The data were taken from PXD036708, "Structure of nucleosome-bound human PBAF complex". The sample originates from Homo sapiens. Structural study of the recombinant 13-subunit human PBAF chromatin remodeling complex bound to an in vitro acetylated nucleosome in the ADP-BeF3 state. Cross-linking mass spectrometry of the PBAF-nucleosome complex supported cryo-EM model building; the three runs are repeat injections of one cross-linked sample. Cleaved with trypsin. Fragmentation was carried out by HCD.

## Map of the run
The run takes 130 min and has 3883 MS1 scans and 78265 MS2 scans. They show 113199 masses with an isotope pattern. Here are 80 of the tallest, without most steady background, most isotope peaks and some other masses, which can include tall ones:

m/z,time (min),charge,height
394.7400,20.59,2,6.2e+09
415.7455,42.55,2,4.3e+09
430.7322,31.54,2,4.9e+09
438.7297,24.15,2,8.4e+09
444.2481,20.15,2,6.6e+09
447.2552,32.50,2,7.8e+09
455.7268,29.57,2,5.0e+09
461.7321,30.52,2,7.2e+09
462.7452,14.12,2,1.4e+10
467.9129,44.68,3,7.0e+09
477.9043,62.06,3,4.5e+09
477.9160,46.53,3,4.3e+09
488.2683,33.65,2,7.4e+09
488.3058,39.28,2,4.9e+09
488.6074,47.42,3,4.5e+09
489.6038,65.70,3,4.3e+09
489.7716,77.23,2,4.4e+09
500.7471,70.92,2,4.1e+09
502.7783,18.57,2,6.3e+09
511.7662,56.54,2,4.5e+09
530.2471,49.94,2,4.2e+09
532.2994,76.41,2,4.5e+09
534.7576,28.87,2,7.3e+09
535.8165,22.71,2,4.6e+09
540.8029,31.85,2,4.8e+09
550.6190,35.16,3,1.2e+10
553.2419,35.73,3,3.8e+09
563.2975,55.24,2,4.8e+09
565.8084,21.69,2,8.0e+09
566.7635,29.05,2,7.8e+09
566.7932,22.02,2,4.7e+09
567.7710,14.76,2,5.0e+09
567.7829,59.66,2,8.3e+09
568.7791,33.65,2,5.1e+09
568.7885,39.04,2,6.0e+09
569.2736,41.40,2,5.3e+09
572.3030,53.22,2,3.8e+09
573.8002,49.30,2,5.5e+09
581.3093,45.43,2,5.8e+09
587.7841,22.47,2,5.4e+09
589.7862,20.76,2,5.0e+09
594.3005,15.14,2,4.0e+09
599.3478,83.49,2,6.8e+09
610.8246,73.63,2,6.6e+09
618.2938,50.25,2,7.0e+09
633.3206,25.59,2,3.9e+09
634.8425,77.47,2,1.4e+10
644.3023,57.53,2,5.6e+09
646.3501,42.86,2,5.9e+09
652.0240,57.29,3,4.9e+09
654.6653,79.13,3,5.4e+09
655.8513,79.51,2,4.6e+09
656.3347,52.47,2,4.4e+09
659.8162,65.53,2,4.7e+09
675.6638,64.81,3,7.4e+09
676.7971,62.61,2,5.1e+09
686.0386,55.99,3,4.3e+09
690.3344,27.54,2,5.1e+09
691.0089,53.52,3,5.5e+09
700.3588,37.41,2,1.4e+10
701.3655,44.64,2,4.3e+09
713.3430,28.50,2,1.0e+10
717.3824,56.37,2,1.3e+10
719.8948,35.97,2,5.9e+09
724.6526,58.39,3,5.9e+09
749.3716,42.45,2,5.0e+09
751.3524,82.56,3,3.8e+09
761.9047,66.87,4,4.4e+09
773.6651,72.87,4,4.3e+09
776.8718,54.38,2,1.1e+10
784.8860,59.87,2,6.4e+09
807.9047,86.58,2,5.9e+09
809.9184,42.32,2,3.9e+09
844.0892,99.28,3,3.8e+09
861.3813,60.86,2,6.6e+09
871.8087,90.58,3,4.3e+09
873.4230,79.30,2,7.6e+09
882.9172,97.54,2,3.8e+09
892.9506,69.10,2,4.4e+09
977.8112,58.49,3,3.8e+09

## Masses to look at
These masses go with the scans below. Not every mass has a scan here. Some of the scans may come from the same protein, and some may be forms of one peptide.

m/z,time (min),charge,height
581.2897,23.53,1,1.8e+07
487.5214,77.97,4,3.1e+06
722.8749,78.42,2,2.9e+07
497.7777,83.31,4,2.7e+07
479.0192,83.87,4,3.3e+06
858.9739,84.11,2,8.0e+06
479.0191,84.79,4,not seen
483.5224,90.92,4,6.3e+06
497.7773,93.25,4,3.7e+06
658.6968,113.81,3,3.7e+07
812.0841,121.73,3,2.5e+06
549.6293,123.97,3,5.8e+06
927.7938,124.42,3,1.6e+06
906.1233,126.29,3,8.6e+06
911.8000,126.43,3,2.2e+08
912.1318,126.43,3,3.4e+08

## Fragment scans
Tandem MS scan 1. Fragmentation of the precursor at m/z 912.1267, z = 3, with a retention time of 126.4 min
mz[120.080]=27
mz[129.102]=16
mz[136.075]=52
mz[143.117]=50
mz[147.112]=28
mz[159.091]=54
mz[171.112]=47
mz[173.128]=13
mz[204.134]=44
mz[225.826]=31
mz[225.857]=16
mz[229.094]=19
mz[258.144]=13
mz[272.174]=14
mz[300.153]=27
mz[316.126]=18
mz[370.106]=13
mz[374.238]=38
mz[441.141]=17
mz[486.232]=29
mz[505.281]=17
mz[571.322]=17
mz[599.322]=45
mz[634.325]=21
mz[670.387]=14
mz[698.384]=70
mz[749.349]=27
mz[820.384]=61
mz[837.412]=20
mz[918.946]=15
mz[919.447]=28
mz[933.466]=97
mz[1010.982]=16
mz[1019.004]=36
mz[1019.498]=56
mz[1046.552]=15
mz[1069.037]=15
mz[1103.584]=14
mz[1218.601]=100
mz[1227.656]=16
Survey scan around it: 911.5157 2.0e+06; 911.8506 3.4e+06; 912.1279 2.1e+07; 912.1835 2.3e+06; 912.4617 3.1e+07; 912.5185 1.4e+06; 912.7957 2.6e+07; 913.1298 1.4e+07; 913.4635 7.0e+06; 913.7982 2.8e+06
Candidates, best first:
#1 GLEWLVSLYNNNLN(deam)GILADEMGLGK - secure, 98%
Peaks accounted for: {"147.112": "y1", "204.134": "y2", "374.238": "y4", "505.281": "y5", "634.325": "y6", "749.349": "y7", "820.384": "y8", "933.466": "y9", "1046.552": "y10", "1103.584": "y11", "1218.601": "y12", "837.412": "y16++", "918.946": "y17++", "1019.004": "y19++", "171.112": "b2", "300.153": "b3", "486.232": "b4", "599.322": "b5", "698.384": "b6", "129.102": "y1-H2O", "143.117": "a2", "571.322": "a5", "670.387": "a6", "229.094": "internal-NN", "316.126": "internal-EW", "136.075": "imm(Y)", "159.091": "imm(W)", "919.447": "y17++ isotope", "1019.498": "y19++ isotope"}

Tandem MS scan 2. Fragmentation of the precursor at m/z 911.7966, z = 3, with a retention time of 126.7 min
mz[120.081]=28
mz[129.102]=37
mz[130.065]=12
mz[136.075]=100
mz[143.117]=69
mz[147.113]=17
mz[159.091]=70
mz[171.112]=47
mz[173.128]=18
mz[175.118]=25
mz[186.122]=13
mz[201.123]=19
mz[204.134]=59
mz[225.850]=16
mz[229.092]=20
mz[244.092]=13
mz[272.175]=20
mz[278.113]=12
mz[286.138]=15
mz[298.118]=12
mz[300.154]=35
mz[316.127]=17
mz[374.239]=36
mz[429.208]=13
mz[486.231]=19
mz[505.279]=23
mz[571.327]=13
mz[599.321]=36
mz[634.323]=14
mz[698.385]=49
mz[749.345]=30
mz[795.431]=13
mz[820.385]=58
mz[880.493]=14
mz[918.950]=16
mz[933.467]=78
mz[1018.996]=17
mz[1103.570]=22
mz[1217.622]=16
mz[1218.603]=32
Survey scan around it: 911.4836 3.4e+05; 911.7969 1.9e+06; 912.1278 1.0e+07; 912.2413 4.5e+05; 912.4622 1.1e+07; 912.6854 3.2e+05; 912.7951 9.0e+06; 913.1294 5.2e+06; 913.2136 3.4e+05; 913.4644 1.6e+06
Compared with scan 1, the neutral mass is about 0.99 Da lighter. Recurring here: scan 1's y2, y4, y5, y6, y7, y8, y9 and y11. Shifted by that mass: scan 1's y12 to 1217.622.
Candidates, best first:
#1 GLEWLVSLYNNNLNGILADEMGLGK - secure, 99%
Peaks accounted for: {"147.113": "y1", "204.134": "y2", "374.239": "y4", "505.279": "y5", "634.323": "y6", "749.345": "y7", "820.385": "y8", "933.467": "y9", "1103.570": "y11", "1217.622": "y12", "171.112": "b2", "300.154": "b3", "486.231": "b4", "599.321": "b5", "698.385": "b6", "129.102": "y1-H2O", "186.122": "y2-H2O", "880.493": "b8-H2O", "143.117": "a2", "173.128": "internal-SL-CO", "201.123": "internal-SL", "229.092": "internal-NN", "278.113": "internal-YN", "298.118": "internal-EW-H2O", "316.127": "internal-EW", "136.075": "imm(Y)", "159.091": "imm(W)"}

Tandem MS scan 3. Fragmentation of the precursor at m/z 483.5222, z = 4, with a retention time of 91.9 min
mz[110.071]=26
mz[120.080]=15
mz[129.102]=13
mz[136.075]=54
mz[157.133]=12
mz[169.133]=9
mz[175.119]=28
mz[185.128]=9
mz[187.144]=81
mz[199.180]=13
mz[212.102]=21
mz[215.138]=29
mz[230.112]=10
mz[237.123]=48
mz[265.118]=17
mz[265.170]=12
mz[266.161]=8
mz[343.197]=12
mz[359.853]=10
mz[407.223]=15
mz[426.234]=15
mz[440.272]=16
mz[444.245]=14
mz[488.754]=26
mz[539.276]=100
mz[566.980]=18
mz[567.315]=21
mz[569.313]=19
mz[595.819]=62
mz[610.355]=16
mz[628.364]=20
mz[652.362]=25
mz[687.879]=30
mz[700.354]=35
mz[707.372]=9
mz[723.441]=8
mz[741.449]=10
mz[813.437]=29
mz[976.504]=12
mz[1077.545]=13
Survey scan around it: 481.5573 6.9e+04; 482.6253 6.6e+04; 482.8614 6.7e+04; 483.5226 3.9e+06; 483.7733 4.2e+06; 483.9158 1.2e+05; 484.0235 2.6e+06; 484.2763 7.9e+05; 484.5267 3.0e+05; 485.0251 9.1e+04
Candidates, best first:
#1 TIQTIALITYLMEHKR - secure, 99%
Peaks accounted for: {"175.119": "y1", "440.272": "y3", "569.313": "y4", "700.354": "y5", "813.437": "y6", "407.223": "y6++", "976.504": "y7", "488.754": "y7++", "1077.545": "y8", "539.276": "y8++", "359.853": "y8+++", "595.819": "y9++", "652.362": "y10++", "687.879": "y11++", "215.138": "b2", "343.197": "b3", "444.245": "b4", "628.364": "b6", "741.449": "b7", "426.234": "b4-H2O", "610.355": "b6-H2O", "723.441": "b7-H2O", "187.144": "a2", "157.133": "internal-IA-CO", "185.128": "internal-IA", "212.102": "internal-QT-H2O", "230.112": "internal-QT", "237.123": "internal-TY-CO", "265.118": "internal-TY", "266.161": "internal-HK", "110.071": "imm(H)", "136.075": "imm(Y)"}

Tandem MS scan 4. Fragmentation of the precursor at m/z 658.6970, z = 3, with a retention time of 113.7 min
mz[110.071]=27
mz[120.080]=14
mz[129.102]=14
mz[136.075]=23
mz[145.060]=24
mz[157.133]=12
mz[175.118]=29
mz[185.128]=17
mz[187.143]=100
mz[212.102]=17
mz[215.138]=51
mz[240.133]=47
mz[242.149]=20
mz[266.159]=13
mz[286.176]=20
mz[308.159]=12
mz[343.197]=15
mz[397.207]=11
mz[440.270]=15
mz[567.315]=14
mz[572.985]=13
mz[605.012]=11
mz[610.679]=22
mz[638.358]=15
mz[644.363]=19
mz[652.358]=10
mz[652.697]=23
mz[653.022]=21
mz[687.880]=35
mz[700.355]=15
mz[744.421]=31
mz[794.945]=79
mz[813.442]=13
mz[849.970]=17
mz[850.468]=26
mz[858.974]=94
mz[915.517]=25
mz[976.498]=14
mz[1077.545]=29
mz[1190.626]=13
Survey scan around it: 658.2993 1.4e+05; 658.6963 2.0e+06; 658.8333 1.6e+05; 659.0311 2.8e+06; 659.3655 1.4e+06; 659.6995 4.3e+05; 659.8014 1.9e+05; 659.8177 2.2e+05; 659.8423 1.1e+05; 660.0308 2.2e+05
Relative to scan 3, the neutral mass is about 43.01 Da heavier. Shared peaks include that scan's y1, y3, y5, y6, y7, y8, y10++ and y11++.
Candidates, best first:
#1 (carb)-TIQTIALITYLMEHKR - probable, 90%
Peaks accounted for: {"175.118": "y1", "440.270": "y3", "700.355": "y5", "813.442": "y6", "976.498": "y7", "1077.545": "y8", "1190.626": "y9", "652.358": "y10++", "687.880": "y11++", "744.421": "y12++", "794.945": "y13++", "858.974": "y14++", "572.985": "y14+++", "915.517": "y15++", "610.679": "y15+++", "145.060": "b1", "849.970": "y14-H2O++", "850.468": "y14-NH3++", "240.133": "b2-H2O", "652.697": "prec-H2O+++", "653.022": "prec-NH3+++", "157.133": "internal-IA-CO", "185.128": "internal-IA", "187.143": "internal-TI-CO", "215.138": "internal-TI", "242.149": "internal-IQ", "266.159": "internal-HK", "286.176": "internal-TIA", "343.197": "internal-IQT", "110.071": "imm(H)", "136.075": "imm(Y)"}

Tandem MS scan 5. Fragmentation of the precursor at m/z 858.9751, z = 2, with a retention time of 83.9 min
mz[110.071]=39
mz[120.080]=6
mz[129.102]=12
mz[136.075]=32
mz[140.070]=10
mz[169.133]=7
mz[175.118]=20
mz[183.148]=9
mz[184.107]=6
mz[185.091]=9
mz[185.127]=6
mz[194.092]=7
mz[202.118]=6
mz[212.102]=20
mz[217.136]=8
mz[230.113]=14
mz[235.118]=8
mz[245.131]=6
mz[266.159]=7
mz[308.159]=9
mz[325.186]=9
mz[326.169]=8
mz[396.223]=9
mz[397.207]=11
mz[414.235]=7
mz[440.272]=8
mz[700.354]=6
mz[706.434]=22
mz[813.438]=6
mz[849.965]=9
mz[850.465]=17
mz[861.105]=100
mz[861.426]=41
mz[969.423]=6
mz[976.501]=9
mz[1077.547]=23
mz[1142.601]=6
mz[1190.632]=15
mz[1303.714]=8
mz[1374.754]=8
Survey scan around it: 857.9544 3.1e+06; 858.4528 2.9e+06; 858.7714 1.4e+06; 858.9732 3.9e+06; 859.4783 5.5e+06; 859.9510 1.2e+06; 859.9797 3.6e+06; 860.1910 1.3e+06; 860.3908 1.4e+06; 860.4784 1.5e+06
Against scan 3, the neutral mass is about 214.12 Da lighter. Recurring here: that scan's y1, y3, y5, y6, y7 and y8. Shifted by that mass: scan 3's b6 to 414.235 (b4 here).
Candidates, best first:
#1 QTIALITYLMEHKR - secure, 99%
Peaks accounted for: {"175.118": "y1", "440.272": "y3", "700.354": "y5", "813.438": "y6", "976.501": "y7", "1077.547": "y8", "1190.632": "y9", "1303.714": "y10", "1374.754": "y11", "230.113": "b2", "414.235": "b4", "212.102": "b2-H2O", "325.186": "b3-H2O", "326.169": "b3-NH3", "396.223": "b4-H2O", "397.207": "b4-NH3", "202.118": "a2", "849.965": "prec-H2O++", "850.465": "prec-NH3++", "185.127": "internal-IA", "217.136": "internal-LM-CO", "245.131": "internal-LM", "266.159": "internal-HK", "110.071": "imm(H)", "136.075": "imm(Y)"}

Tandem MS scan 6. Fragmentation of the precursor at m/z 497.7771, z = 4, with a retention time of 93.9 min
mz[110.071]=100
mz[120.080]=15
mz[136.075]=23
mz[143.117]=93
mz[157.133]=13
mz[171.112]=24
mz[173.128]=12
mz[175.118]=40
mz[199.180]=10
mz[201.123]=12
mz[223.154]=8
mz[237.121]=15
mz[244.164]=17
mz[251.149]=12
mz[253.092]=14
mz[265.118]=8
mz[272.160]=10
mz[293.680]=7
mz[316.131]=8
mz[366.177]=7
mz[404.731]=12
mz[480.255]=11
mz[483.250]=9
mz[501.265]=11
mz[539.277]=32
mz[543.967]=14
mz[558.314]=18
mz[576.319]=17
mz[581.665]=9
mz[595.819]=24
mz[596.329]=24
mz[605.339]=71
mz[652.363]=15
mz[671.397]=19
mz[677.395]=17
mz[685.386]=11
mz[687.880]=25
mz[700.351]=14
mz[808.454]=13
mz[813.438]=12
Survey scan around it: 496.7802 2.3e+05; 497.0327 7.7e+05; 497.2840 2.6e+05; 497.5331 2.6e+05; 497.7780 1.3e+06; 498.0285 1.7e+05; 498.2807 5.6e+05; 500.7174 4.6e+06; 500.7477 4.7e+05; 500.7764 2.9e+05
Relative to scan 3, the neutral mass is about 57.02 Da heavier. Recurring here: scan 3's y1, y5, y6, y8++, y9++, y10++ and y11++. Shifted by that mass: scan 3's b2 to 272.160, b4 to 501.265, b6 to 685.386.
Candidates, best first:
#1 (cam)-TIQTIALITYLMEHKR - favoured, 65%
Peaks accounted for: {"175.118": "y1", "700.351": "y5", "813.438": "y6", "539.277": "y8++", "595.819": "y9++", "652.363": "y10++", "687.880": "y11++", "272.160": "b2", "501.265": "b4", "685.386": "b6", "483.250": "b4-H2O", "244.164": "a2", "237.121": "internal-TY-CO", "265.118": "internal-TY", "110.071": "imm(H)", "136.075": "imm(Y)"}

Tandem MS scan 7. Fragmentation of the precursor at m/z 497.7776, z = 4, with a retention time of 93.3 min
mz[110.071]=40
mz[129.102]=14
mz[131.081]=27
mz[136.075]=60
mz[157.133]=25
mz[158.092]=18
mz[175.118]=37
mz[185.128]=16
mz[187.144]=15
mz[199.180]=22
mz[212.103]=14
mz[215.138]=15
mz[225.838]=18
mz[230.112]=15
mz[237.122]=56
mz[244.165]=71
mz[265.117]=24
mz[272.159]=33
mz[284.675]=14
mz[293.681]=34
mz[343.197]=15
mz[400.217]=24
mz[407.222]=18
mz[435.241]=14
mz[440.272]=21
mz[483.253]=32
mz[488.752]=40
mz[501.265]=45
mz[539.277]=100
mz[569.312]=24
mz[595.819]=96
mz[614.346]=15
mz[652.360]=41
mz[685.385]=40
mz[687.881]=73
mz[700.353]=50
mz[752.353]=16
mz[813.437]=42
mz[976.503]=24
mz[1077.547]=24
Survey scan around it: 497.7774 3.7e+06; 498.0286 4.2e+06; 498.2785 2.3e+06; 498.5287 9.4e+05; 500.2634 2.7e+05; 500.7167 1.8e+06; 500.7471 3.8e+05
Relative to scan 3, this peptide measures about 57.02 Da heavier. Recurring here: scan 3's y6++, y7, y7++, y8, y8++, y9++, y10++ and y11++. Moved by the same mass: scan 3's b2 to 272.159, b3 to 400.217, b4 to 501.265, b6 to 685.385.
Candidates, best first:
#1 (cam)-TIQTIALITYLMEHKR - uncertain, 55%
Peaks accounted for: {"175.118": "y1", "440.272": "y3", "569.312": "y4", "700.353": "y5", "813.437": "y6", "407.222": "y6++", "976.503": "y7", "488.752": "y7++", "1077.547": "y8", "539.277": "y8++", "595.819": "y9++", "652.360": "y10++", "435.241": "y10+++", "687.881": "y11++", "272.159": "b2", "400.217": "b3", "501.265": "b4", "614.346": "b5", "685.385": "b6", "158.092": "y1-NH3", "483.253": "b4-H2O", "131.081": "a1", "244.165": "a2", "157.133": "internal-IA-CO", "185.128": "internal-IA", "187.144": "internal-TI-CO", "212.103": "internal-QT-H2O", "215.138": "internal-TI", "230.112": "internal-QT", "237.122": "internal-TY-CO", "265.117": "internal-TY", "343.197": "internal-IQT", "110.071": "imm(H)", "136.075": "imm(Y)"}

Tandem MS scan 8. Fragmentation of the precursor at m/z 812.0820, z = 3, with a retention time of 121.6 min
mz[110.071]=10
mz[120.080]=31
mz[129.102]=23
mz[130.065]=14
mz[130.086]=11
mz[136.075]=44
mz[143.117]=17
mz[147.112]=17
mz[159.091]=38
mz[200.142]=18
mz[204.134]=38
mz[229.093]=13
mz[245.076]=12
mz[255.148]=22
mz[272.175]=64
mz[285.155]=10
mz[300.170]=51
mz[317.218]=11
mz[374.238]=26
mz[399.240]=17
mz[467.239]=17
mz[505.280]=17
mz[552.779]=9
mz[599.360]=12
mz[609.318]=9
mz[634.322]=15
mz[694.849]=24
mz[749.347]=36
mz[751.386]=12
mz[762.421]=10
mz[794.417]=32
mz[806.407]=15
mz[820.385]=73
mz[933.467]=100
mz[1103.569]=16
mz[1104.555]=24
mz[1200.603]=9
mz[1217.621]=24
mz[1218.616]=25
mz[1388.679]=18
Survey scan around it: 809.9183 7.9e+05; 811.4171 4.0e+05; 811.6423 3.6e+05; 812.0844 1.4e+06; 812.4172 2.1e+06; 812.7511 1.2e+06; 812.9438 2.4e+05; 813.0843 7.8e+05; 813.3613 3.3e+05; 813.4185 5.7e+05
Compared with scan 2, this peptide measures about 299.14 Da lighter. Recurring here: that scan's y2, y4, y5, y6, y7, y8, y9 and y11. Moved by the same mass: that scan's b5 to 300.170 (b2 here), b6 to 399.240 (b3 here).
Candidates, best first:
#1 WLVSLYNNNLNGILADEMGLGK - secure, 99%
Peaks accounted for: {"147.112": "y1", "204.134": "y2", "317.218": "y3", "374.238": "y4", "505.280": "y5", "634.322": "y6", "749.347": "y7", "820.385": "y8", "933.467": "y9", "467.239": "y9++", "1103.569": "y11", "609.318": "y12++", "300.170": "b2", "399.240": "b3", "599.360": "b5", "762.421": "b6", "1104.555": "b9", "1217.621": "b10", "1388.679": "b12", "129.102": "y1-H2O", "130.086": "y1-NH3", "1200.603": "b10-NH3", "272.175": "a2", "806.407": "prec-NH3+++", "229.093": "internal-NN", "245.076": "internal-DE", "285.155": "internal-LNG", "136.075": "imm(Y)", "159.091": "imm(W)", "1218.616": "b10 isotope"}

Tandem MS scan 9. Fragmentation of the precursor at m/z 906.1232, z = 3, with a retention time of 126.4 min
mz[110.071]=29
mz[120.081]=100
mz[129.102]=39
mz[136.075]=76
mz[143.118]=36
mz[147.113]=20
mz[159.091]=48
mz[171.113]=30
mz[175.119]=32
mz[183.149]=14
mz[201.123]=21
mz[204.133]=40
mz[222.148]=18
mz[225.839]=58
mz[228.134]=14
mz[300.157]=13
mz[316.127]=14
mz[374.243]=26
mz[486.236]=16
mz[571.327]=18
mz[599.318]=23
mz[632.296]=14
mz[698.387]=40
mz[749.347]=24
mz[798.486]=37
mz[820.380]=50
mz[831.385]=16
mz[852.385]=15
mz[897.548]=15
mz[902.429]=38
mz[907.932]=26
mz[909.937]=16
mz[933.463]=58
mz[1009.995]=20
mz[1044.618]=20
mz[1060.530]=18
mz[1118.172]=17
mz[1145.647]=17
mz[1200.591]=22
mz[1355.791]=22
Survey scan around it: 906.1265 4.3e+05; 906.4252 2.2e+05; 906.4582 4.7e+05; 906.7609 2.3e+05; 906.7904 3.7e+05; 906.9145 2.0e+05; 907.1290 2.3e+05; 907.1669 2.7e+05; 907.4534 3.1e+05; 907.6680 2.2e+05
Against scan 2, this peptide measures about 17.02 Da lighter. The peaks in common include that scan's b5, b6, y1, y2, y4, y7, y8 and y9. Shifted by that mass: that scan's y12 to 1200.591.
Candidates, best first:
#1 GLEWLVSLYNNNLN(-nh3)GILADEMGLGK - favoured, 65%
Peaks accounted for: {"147.113": "y1", "204.133": "y2", "374.243": "y4", "749.347": "y7", "820.380": "y8", "933.463": "y9", "1200.591": "y12", "909.937": "y17++", "1009.995": "y19++", "171.113": "b2", "300.157": "b3", "486.236": "b4", "599.318": "b5", "698.387": "b6", "129.102": "y1-H2O", "143.118": "a2", "571.327": "a5", "201.123": "internal-SL", "228.134": "internal-NL", "316.127": "internal-EW", "136.075": "imm(Y)", "159.091": "imm(W)"}

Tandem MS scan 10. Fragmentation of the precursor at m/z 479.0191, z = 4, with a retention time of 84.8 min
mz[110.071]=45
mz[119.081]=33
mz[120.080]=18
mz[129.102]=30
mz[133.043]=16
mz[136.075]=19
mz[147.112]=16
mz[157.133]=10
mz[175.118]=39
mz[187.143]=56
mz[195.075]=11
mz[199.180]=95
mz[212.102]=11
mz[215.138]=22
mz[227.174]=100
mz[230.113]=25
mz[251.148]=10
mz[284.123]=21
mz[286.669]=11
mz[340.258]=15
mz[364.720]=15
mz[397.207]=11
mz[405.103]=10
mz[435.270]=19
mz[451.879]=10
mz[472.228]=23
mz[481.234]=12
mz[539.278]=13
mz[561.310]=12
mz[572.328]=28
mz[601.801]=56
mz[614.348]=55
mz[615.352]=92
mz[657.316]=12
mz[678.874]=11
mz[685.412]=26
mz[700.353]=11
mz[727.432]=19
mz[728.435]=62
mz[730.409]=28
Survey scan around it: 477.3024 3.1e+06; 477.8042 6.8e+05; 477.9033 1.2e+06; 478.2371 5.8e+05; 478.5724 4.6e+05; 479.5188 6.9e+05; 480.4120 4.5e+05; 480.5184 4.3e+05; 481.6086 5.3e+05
Candidates, best first: no reliable match

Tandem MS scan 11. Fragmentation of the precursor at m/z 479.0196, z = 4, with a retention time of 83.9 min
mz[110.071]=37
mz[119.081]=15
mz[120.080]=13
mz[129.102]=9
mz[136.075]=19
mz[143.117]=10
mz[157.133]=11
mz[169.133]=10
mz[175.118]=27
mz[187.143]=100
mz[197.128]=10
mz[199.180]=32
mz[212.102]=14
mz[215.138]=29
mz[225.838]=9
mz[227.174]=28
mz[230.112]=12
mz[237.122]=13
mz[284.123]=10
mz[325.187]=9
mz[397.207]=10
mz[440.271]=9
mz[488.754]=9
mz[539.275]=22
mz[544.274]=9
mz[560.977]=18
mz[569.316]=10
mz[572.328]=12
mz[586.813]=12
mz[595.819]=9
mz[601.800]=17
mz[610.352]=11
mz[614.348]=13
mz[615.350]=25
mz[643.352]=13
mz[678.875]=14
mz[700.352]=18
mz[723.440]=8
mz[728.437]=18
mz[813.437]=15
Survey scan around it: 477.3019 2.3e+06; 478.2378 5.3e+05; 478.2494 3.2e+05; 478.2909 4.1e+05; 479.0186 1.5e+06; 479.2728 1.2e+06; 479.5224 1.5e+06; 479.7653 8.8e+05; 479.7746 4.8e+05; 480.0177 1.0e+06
Candidates, best first: unassigned

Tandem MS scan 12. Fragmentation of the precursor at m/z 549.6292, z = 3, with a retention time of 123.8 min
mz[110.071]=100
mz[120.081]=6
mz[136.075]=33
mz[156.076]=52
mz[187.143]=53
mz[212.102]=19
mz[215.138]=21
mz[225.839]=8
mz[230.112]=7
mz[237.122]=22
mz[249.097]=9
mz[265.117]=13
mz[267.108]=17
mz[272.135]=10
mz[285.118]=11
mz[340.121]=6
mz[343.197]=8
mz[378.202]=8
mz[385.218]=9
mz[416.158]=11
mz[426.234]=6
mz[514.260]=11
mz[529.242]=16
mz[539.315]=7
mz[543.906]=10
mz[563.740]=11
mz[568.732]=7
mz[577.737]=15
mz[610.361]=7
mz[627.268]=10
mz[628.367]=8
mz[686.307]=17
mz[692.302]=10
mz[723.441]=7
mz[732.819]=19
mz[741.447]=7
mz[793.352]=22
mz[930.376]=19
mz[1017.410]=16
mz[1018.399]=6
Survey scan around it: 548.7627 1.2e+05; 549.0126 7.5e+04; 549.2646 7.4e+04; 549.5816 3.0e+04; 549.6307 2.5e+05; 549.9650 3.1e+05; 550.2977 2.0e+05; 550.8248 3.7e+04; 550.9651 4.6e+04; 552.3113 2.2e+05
Against scan 3, this peptide measures about 284.19 Da lighter. The peaks in common include scan 3's b2, b3, b6 and b7. Moved by the same mass: that scan's y3 to 156.076 (y1 here), y4 to 285.118 (y2 here), y5 to 416.158 (y3 here), y6 to 529.242 (y4 here), y7 to 692.302 (y5 here).
Candidates, best first:
#1 TIQTIALITYLMEH - secure, 99%
Peaks accounted for: {"156.076": "y1", "285.118": "y2", "416.158": "y3", "529.242": "y4", "692.302": "y5", "793.352": "y6", "215.138": "b2", "343.197": "b3", "628.367": "b6", "741.447": "b7", "267.108": "y2-H2O", "426.234": "b4-H2O", "539.315": "b5-H2O", "723.441": "b7-H2O", "187.143": "a2", "212.102": "internal-QT-H2O", "230.112": "internal-QT", "237.122": "internal-TY-CO", "265.117": "internal-TY", "378.202": "internal-ITY", "110.071": "imm(H)", "136.075": "imm(Y)"}

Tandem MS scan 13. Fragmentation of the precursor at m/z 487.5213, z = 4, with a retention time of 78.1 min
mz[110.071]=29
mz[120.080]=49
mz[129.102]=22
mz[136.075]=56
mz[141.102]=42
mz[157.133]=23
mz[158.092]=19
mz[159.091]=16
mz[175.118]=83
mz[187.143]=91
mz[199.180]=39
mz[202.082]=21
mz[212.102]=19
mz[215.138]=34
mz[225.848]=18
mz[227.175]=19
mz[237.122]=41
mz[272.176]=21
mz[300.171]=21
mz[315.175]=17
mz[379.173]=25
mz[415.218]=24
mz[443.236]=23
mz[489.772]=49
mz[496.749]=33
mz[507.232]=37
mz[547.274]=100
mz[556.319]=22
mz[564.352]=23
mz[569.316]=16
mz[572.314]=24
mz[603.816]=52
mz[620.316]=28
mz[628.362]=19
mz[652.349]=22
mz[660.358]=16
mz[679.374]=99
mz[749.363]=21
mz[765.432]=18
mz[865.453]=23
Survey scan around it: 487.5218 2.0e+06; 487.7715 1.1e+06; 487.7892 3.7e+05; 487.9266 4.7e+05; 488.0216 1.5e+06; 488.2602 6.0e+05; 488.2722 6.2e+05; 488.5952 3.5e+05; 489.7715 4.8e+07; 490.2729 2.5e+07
Relative to scan 3, the neutral mass is about 16.00 Da heavier. The peaks in common include that scan's b2, b6, y1 and y4. Moved by the same mass, divided by the ion's charge: that scan's y6++ to 415.218, y7++ to 496.749, y8++ to 547.274, y9++ to 603.816, y10++ to 660.358.
Candidates, best first:
#1 TIQTIALITYLM(ox)EHKR - secure, 99%
Peaks accounted for: {"175.118": "y1", "569.316": "y4", "415.218": "y6++", "496.749": "y7++", "547.274": "y8++", "603.816": "y9++", "660.358": "y10++", "215.138": "b2", "628.362": "b6", "158.092": "y1-NH3", "652.349": "y5-CH4SO", "765.432": "y6-CH4SO", "187.143": "a2", "199.180": "internal-LI-CO", "227.175": "internal-LI", "110.071": "imm(H)", "136.075": "imm(Y)"}

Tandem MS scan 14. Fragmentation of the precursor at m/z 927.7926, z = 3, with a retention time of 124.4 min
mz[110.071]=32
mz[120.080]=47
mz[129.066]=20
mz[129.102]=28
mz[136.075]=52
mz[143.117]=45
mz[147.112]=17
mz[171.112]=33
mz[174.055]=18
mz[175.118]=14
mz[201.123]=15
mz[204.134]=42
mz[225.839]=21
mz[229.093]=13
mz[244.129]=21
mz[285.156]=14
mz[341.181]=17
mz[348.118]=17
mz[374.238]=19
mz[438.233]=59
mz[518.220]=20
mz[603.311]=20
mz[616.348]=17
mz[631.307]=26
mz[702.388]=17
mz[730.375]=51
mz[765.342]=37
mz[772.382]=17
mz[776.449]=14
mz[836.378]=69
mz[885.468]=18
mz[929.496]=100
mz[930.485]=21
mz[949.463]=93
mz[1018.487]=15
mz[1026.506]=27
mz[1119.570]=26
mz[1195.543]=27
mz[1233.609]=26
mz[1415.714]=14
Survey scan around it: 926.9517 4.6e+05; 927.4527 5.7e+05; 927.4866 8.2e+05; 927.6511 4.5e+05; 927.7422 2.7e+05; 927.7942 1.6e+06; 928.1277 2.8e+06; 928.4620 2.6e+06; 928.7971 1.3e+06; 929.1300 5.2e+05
Compared with scan 2, this peptide measures about 47.99 Da heavier. Shared peaks include scan 2's b2, y1, y2 and y4.
Candidates, best first:
#1 GLEW(diox)LVSLYNNNLNGILADEM(ox)GLGK - probable, 90%
Peaks accounted for: {"147.112": "y1", "204.134": "y2", "374.238": "y4", "765.342": "y7", "836.378": "y8", "949.463": "y9", "1119.570": "y11", "1233.609": "y12", "1026.506": "y19++", "171.112": "b2", "518.220": "b4", "631.307": "b5", "730.375": "b6", "930.485": "b8", "129.102": "y1-H2O", "772.382": "y8-CH4SO", "885.468": "y9-CH4SO", "143.117": "a2", "603.311": "a5", "201.123": "internal-SL", "229.093": "internal-NN", "285.156": "internal-LNG", "348.118": "internal-EW(diox)", "136.075": "imm(Y)"}

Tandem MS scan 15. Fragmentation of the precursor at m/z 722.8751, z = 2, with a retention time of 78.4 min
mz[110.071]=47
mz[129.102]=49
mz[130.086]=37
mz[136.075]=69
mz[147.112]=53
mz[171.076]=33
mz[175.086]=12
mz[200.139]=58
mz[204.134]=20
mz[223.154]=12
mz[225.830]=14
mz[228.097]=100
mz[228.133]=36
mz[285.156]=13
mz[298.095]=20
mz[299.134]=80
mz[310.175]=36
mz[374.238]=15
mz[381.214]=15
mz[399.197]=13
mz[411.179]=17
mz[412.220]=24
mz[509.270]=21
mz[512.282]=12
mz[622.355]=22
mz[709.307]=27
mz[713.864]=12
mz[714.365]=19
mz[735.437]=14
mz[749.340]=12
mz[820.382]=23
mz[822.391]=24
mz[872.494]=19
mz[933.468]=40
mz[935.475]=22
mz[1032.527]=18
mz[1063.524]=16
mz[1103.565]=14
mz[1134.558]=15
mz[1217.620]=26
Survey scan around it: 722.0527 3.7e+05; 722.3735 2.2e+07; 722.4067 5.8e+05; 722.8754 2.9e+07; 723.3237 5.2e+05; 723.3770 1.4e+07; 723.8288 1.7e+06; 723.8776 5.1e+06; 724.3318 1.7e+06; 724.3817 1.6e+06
Relative to scan 8, this peptide measures about 989.49 Da lighter. The peaks in common include that scan's y1, y2, y4, y7, y8, y9 and y11. Shifted by that mass: that scan's b10 to 228.133 (b2 here), b12 to 399.197 (b4 here).
Candidates, best first:
#1 NLNGILADEMGLGK - secure, 99%
Peaks accounted for: {"147.112": "y1", "204.134": "y2", "374.238": "y4", "749.340": "y7", "820.382": "y8", "933.468": "y9", "1103.565": "y11", "1217.620": "y12", "228.133": "b2", "399.197": "b4", "512.282": "b5", "129.102": "y1-H2O", "130.086": "y1-NH3", "200.139": "a2", "713.864": "prec-H2O++", "714.365": "prec-NH3++", "285.156": "internal-LNG"}

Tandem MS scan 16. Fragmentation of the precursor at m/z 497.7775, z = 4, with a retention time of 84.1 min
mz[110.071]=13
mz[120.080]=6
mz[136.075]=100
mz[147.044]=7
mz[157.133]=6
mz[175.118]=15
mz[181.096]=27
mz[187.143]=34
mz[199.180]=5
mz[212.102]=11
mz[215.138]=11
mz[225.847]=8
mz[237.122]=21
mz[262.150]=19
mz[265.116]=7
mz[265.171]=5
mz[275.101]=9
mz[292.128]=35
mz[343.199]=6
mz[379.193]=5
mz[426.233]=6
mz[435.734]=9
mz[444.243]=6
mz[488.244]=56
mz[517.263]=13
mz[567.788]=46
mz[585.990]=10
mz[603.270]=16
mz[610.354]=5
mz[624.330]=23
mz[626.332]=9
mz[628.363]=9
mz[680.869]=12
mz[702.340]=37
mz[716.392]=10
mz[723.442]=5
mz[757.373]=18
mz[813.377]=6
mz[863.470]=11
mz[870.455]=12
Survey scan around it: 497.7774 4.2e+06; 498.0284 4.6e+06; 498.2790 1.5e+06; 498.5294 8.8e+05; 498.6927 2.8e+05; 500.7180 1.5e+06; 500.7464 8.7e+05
Candidates, best first:
#1 TIQTIALITYLMEHK(cam)R - outside chance, 30%
#2 TIQTIALITYLMEH(cam)KR - outside chance, 30%
#3 TIQTIALITYLME(cam)HKR - outside chance, 10%
Peaks accounted for (top candidate): {"175.118": "y1", "626.332": "y4", "757.373": "y5", "379.193": "y5++", "870.455": "y6", "435.734": "y6++", "517.263": "y7++", "567.788": "y8++", "624.330": "y9++", "680.869": "y10++", "716.392": "y11++", "215.138": "b2", "343.199": "b3", "444.243": "b4", "628.363": "b6", "426.233": "b4-H2O", "610.354": "b6-H2O", "723.442": "b7-H2O", "187.143": "a2", "237.122": "internal-TY-CO", "265.116": "internal-TY", "110.071": "imm(H)", "136.075": "imm(Y)"}

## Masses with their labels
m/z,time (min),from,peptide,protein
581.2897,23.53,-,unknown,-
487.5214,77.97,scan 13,TIQTIALITYLM(ox)EHKR,SMARCA4 (or a close relative)
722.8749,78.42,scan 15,NLNGILADEMGLGK,SMARCA4 (or a close relative)
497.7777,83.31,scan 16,TIQTIALITYLMEHK(cam)R (only a guess),"SMARCA4 (or a close relative), if the peptide is right"
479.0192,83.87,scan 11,unknown,-
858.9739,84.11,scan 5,QTIALITYLMEHKR,SMARCA4 (or a close relative)
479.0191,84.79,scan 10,unknown,-
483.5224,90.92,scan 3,TIQTIALITYLMEHKR,SMARCA4 (or a close relative)
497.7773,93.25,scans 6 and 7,(cam)-TIQTIALITYLMEHKR (uncertain),"SMARCA4 (or a close relative), if the peptide is right"
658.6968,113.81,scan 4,(carb)-TIQTIALITYLMEHKR,SMARCA4 (or a close relative)
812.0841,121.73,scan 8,WLVSLYNNNLNGILADEMGLGK,SMARCA4
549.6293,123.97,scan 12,TIQTIALITYLMEH,SMARCA4 (or a close relative)
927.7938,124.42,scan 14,GLEW(diox)LVSLYNNNLNGILADEM(ox)GLGK,SMARCA4
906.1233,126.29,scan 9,GLEWLVSLYNNNLN(-nh3)GILADEMGLGK (uncertain),"SMARCA4, if the peptide is right"
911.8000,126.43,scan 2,GLEWLVSLYNNNLNGILADEMGLGK,SMARCA4
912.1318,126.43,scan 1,GLEWLVSLYNNNLN(deam)GILADEMGLGK,SMARCA4

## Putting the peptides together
- Scans 1, 2, 3, 4, 5, 8, 12, 13, 14 and 15: 6 peptides of SWI/SNF-related matrix-associated actin-dependent regulator of chromatin subfamily A member 4 (SMARCA4, P51532). These scans cover residues 761-801 of its 1647 residues. 4 of the peptides could also come from a close relative. Scans 6, 7, 9 and 16 may belong here too.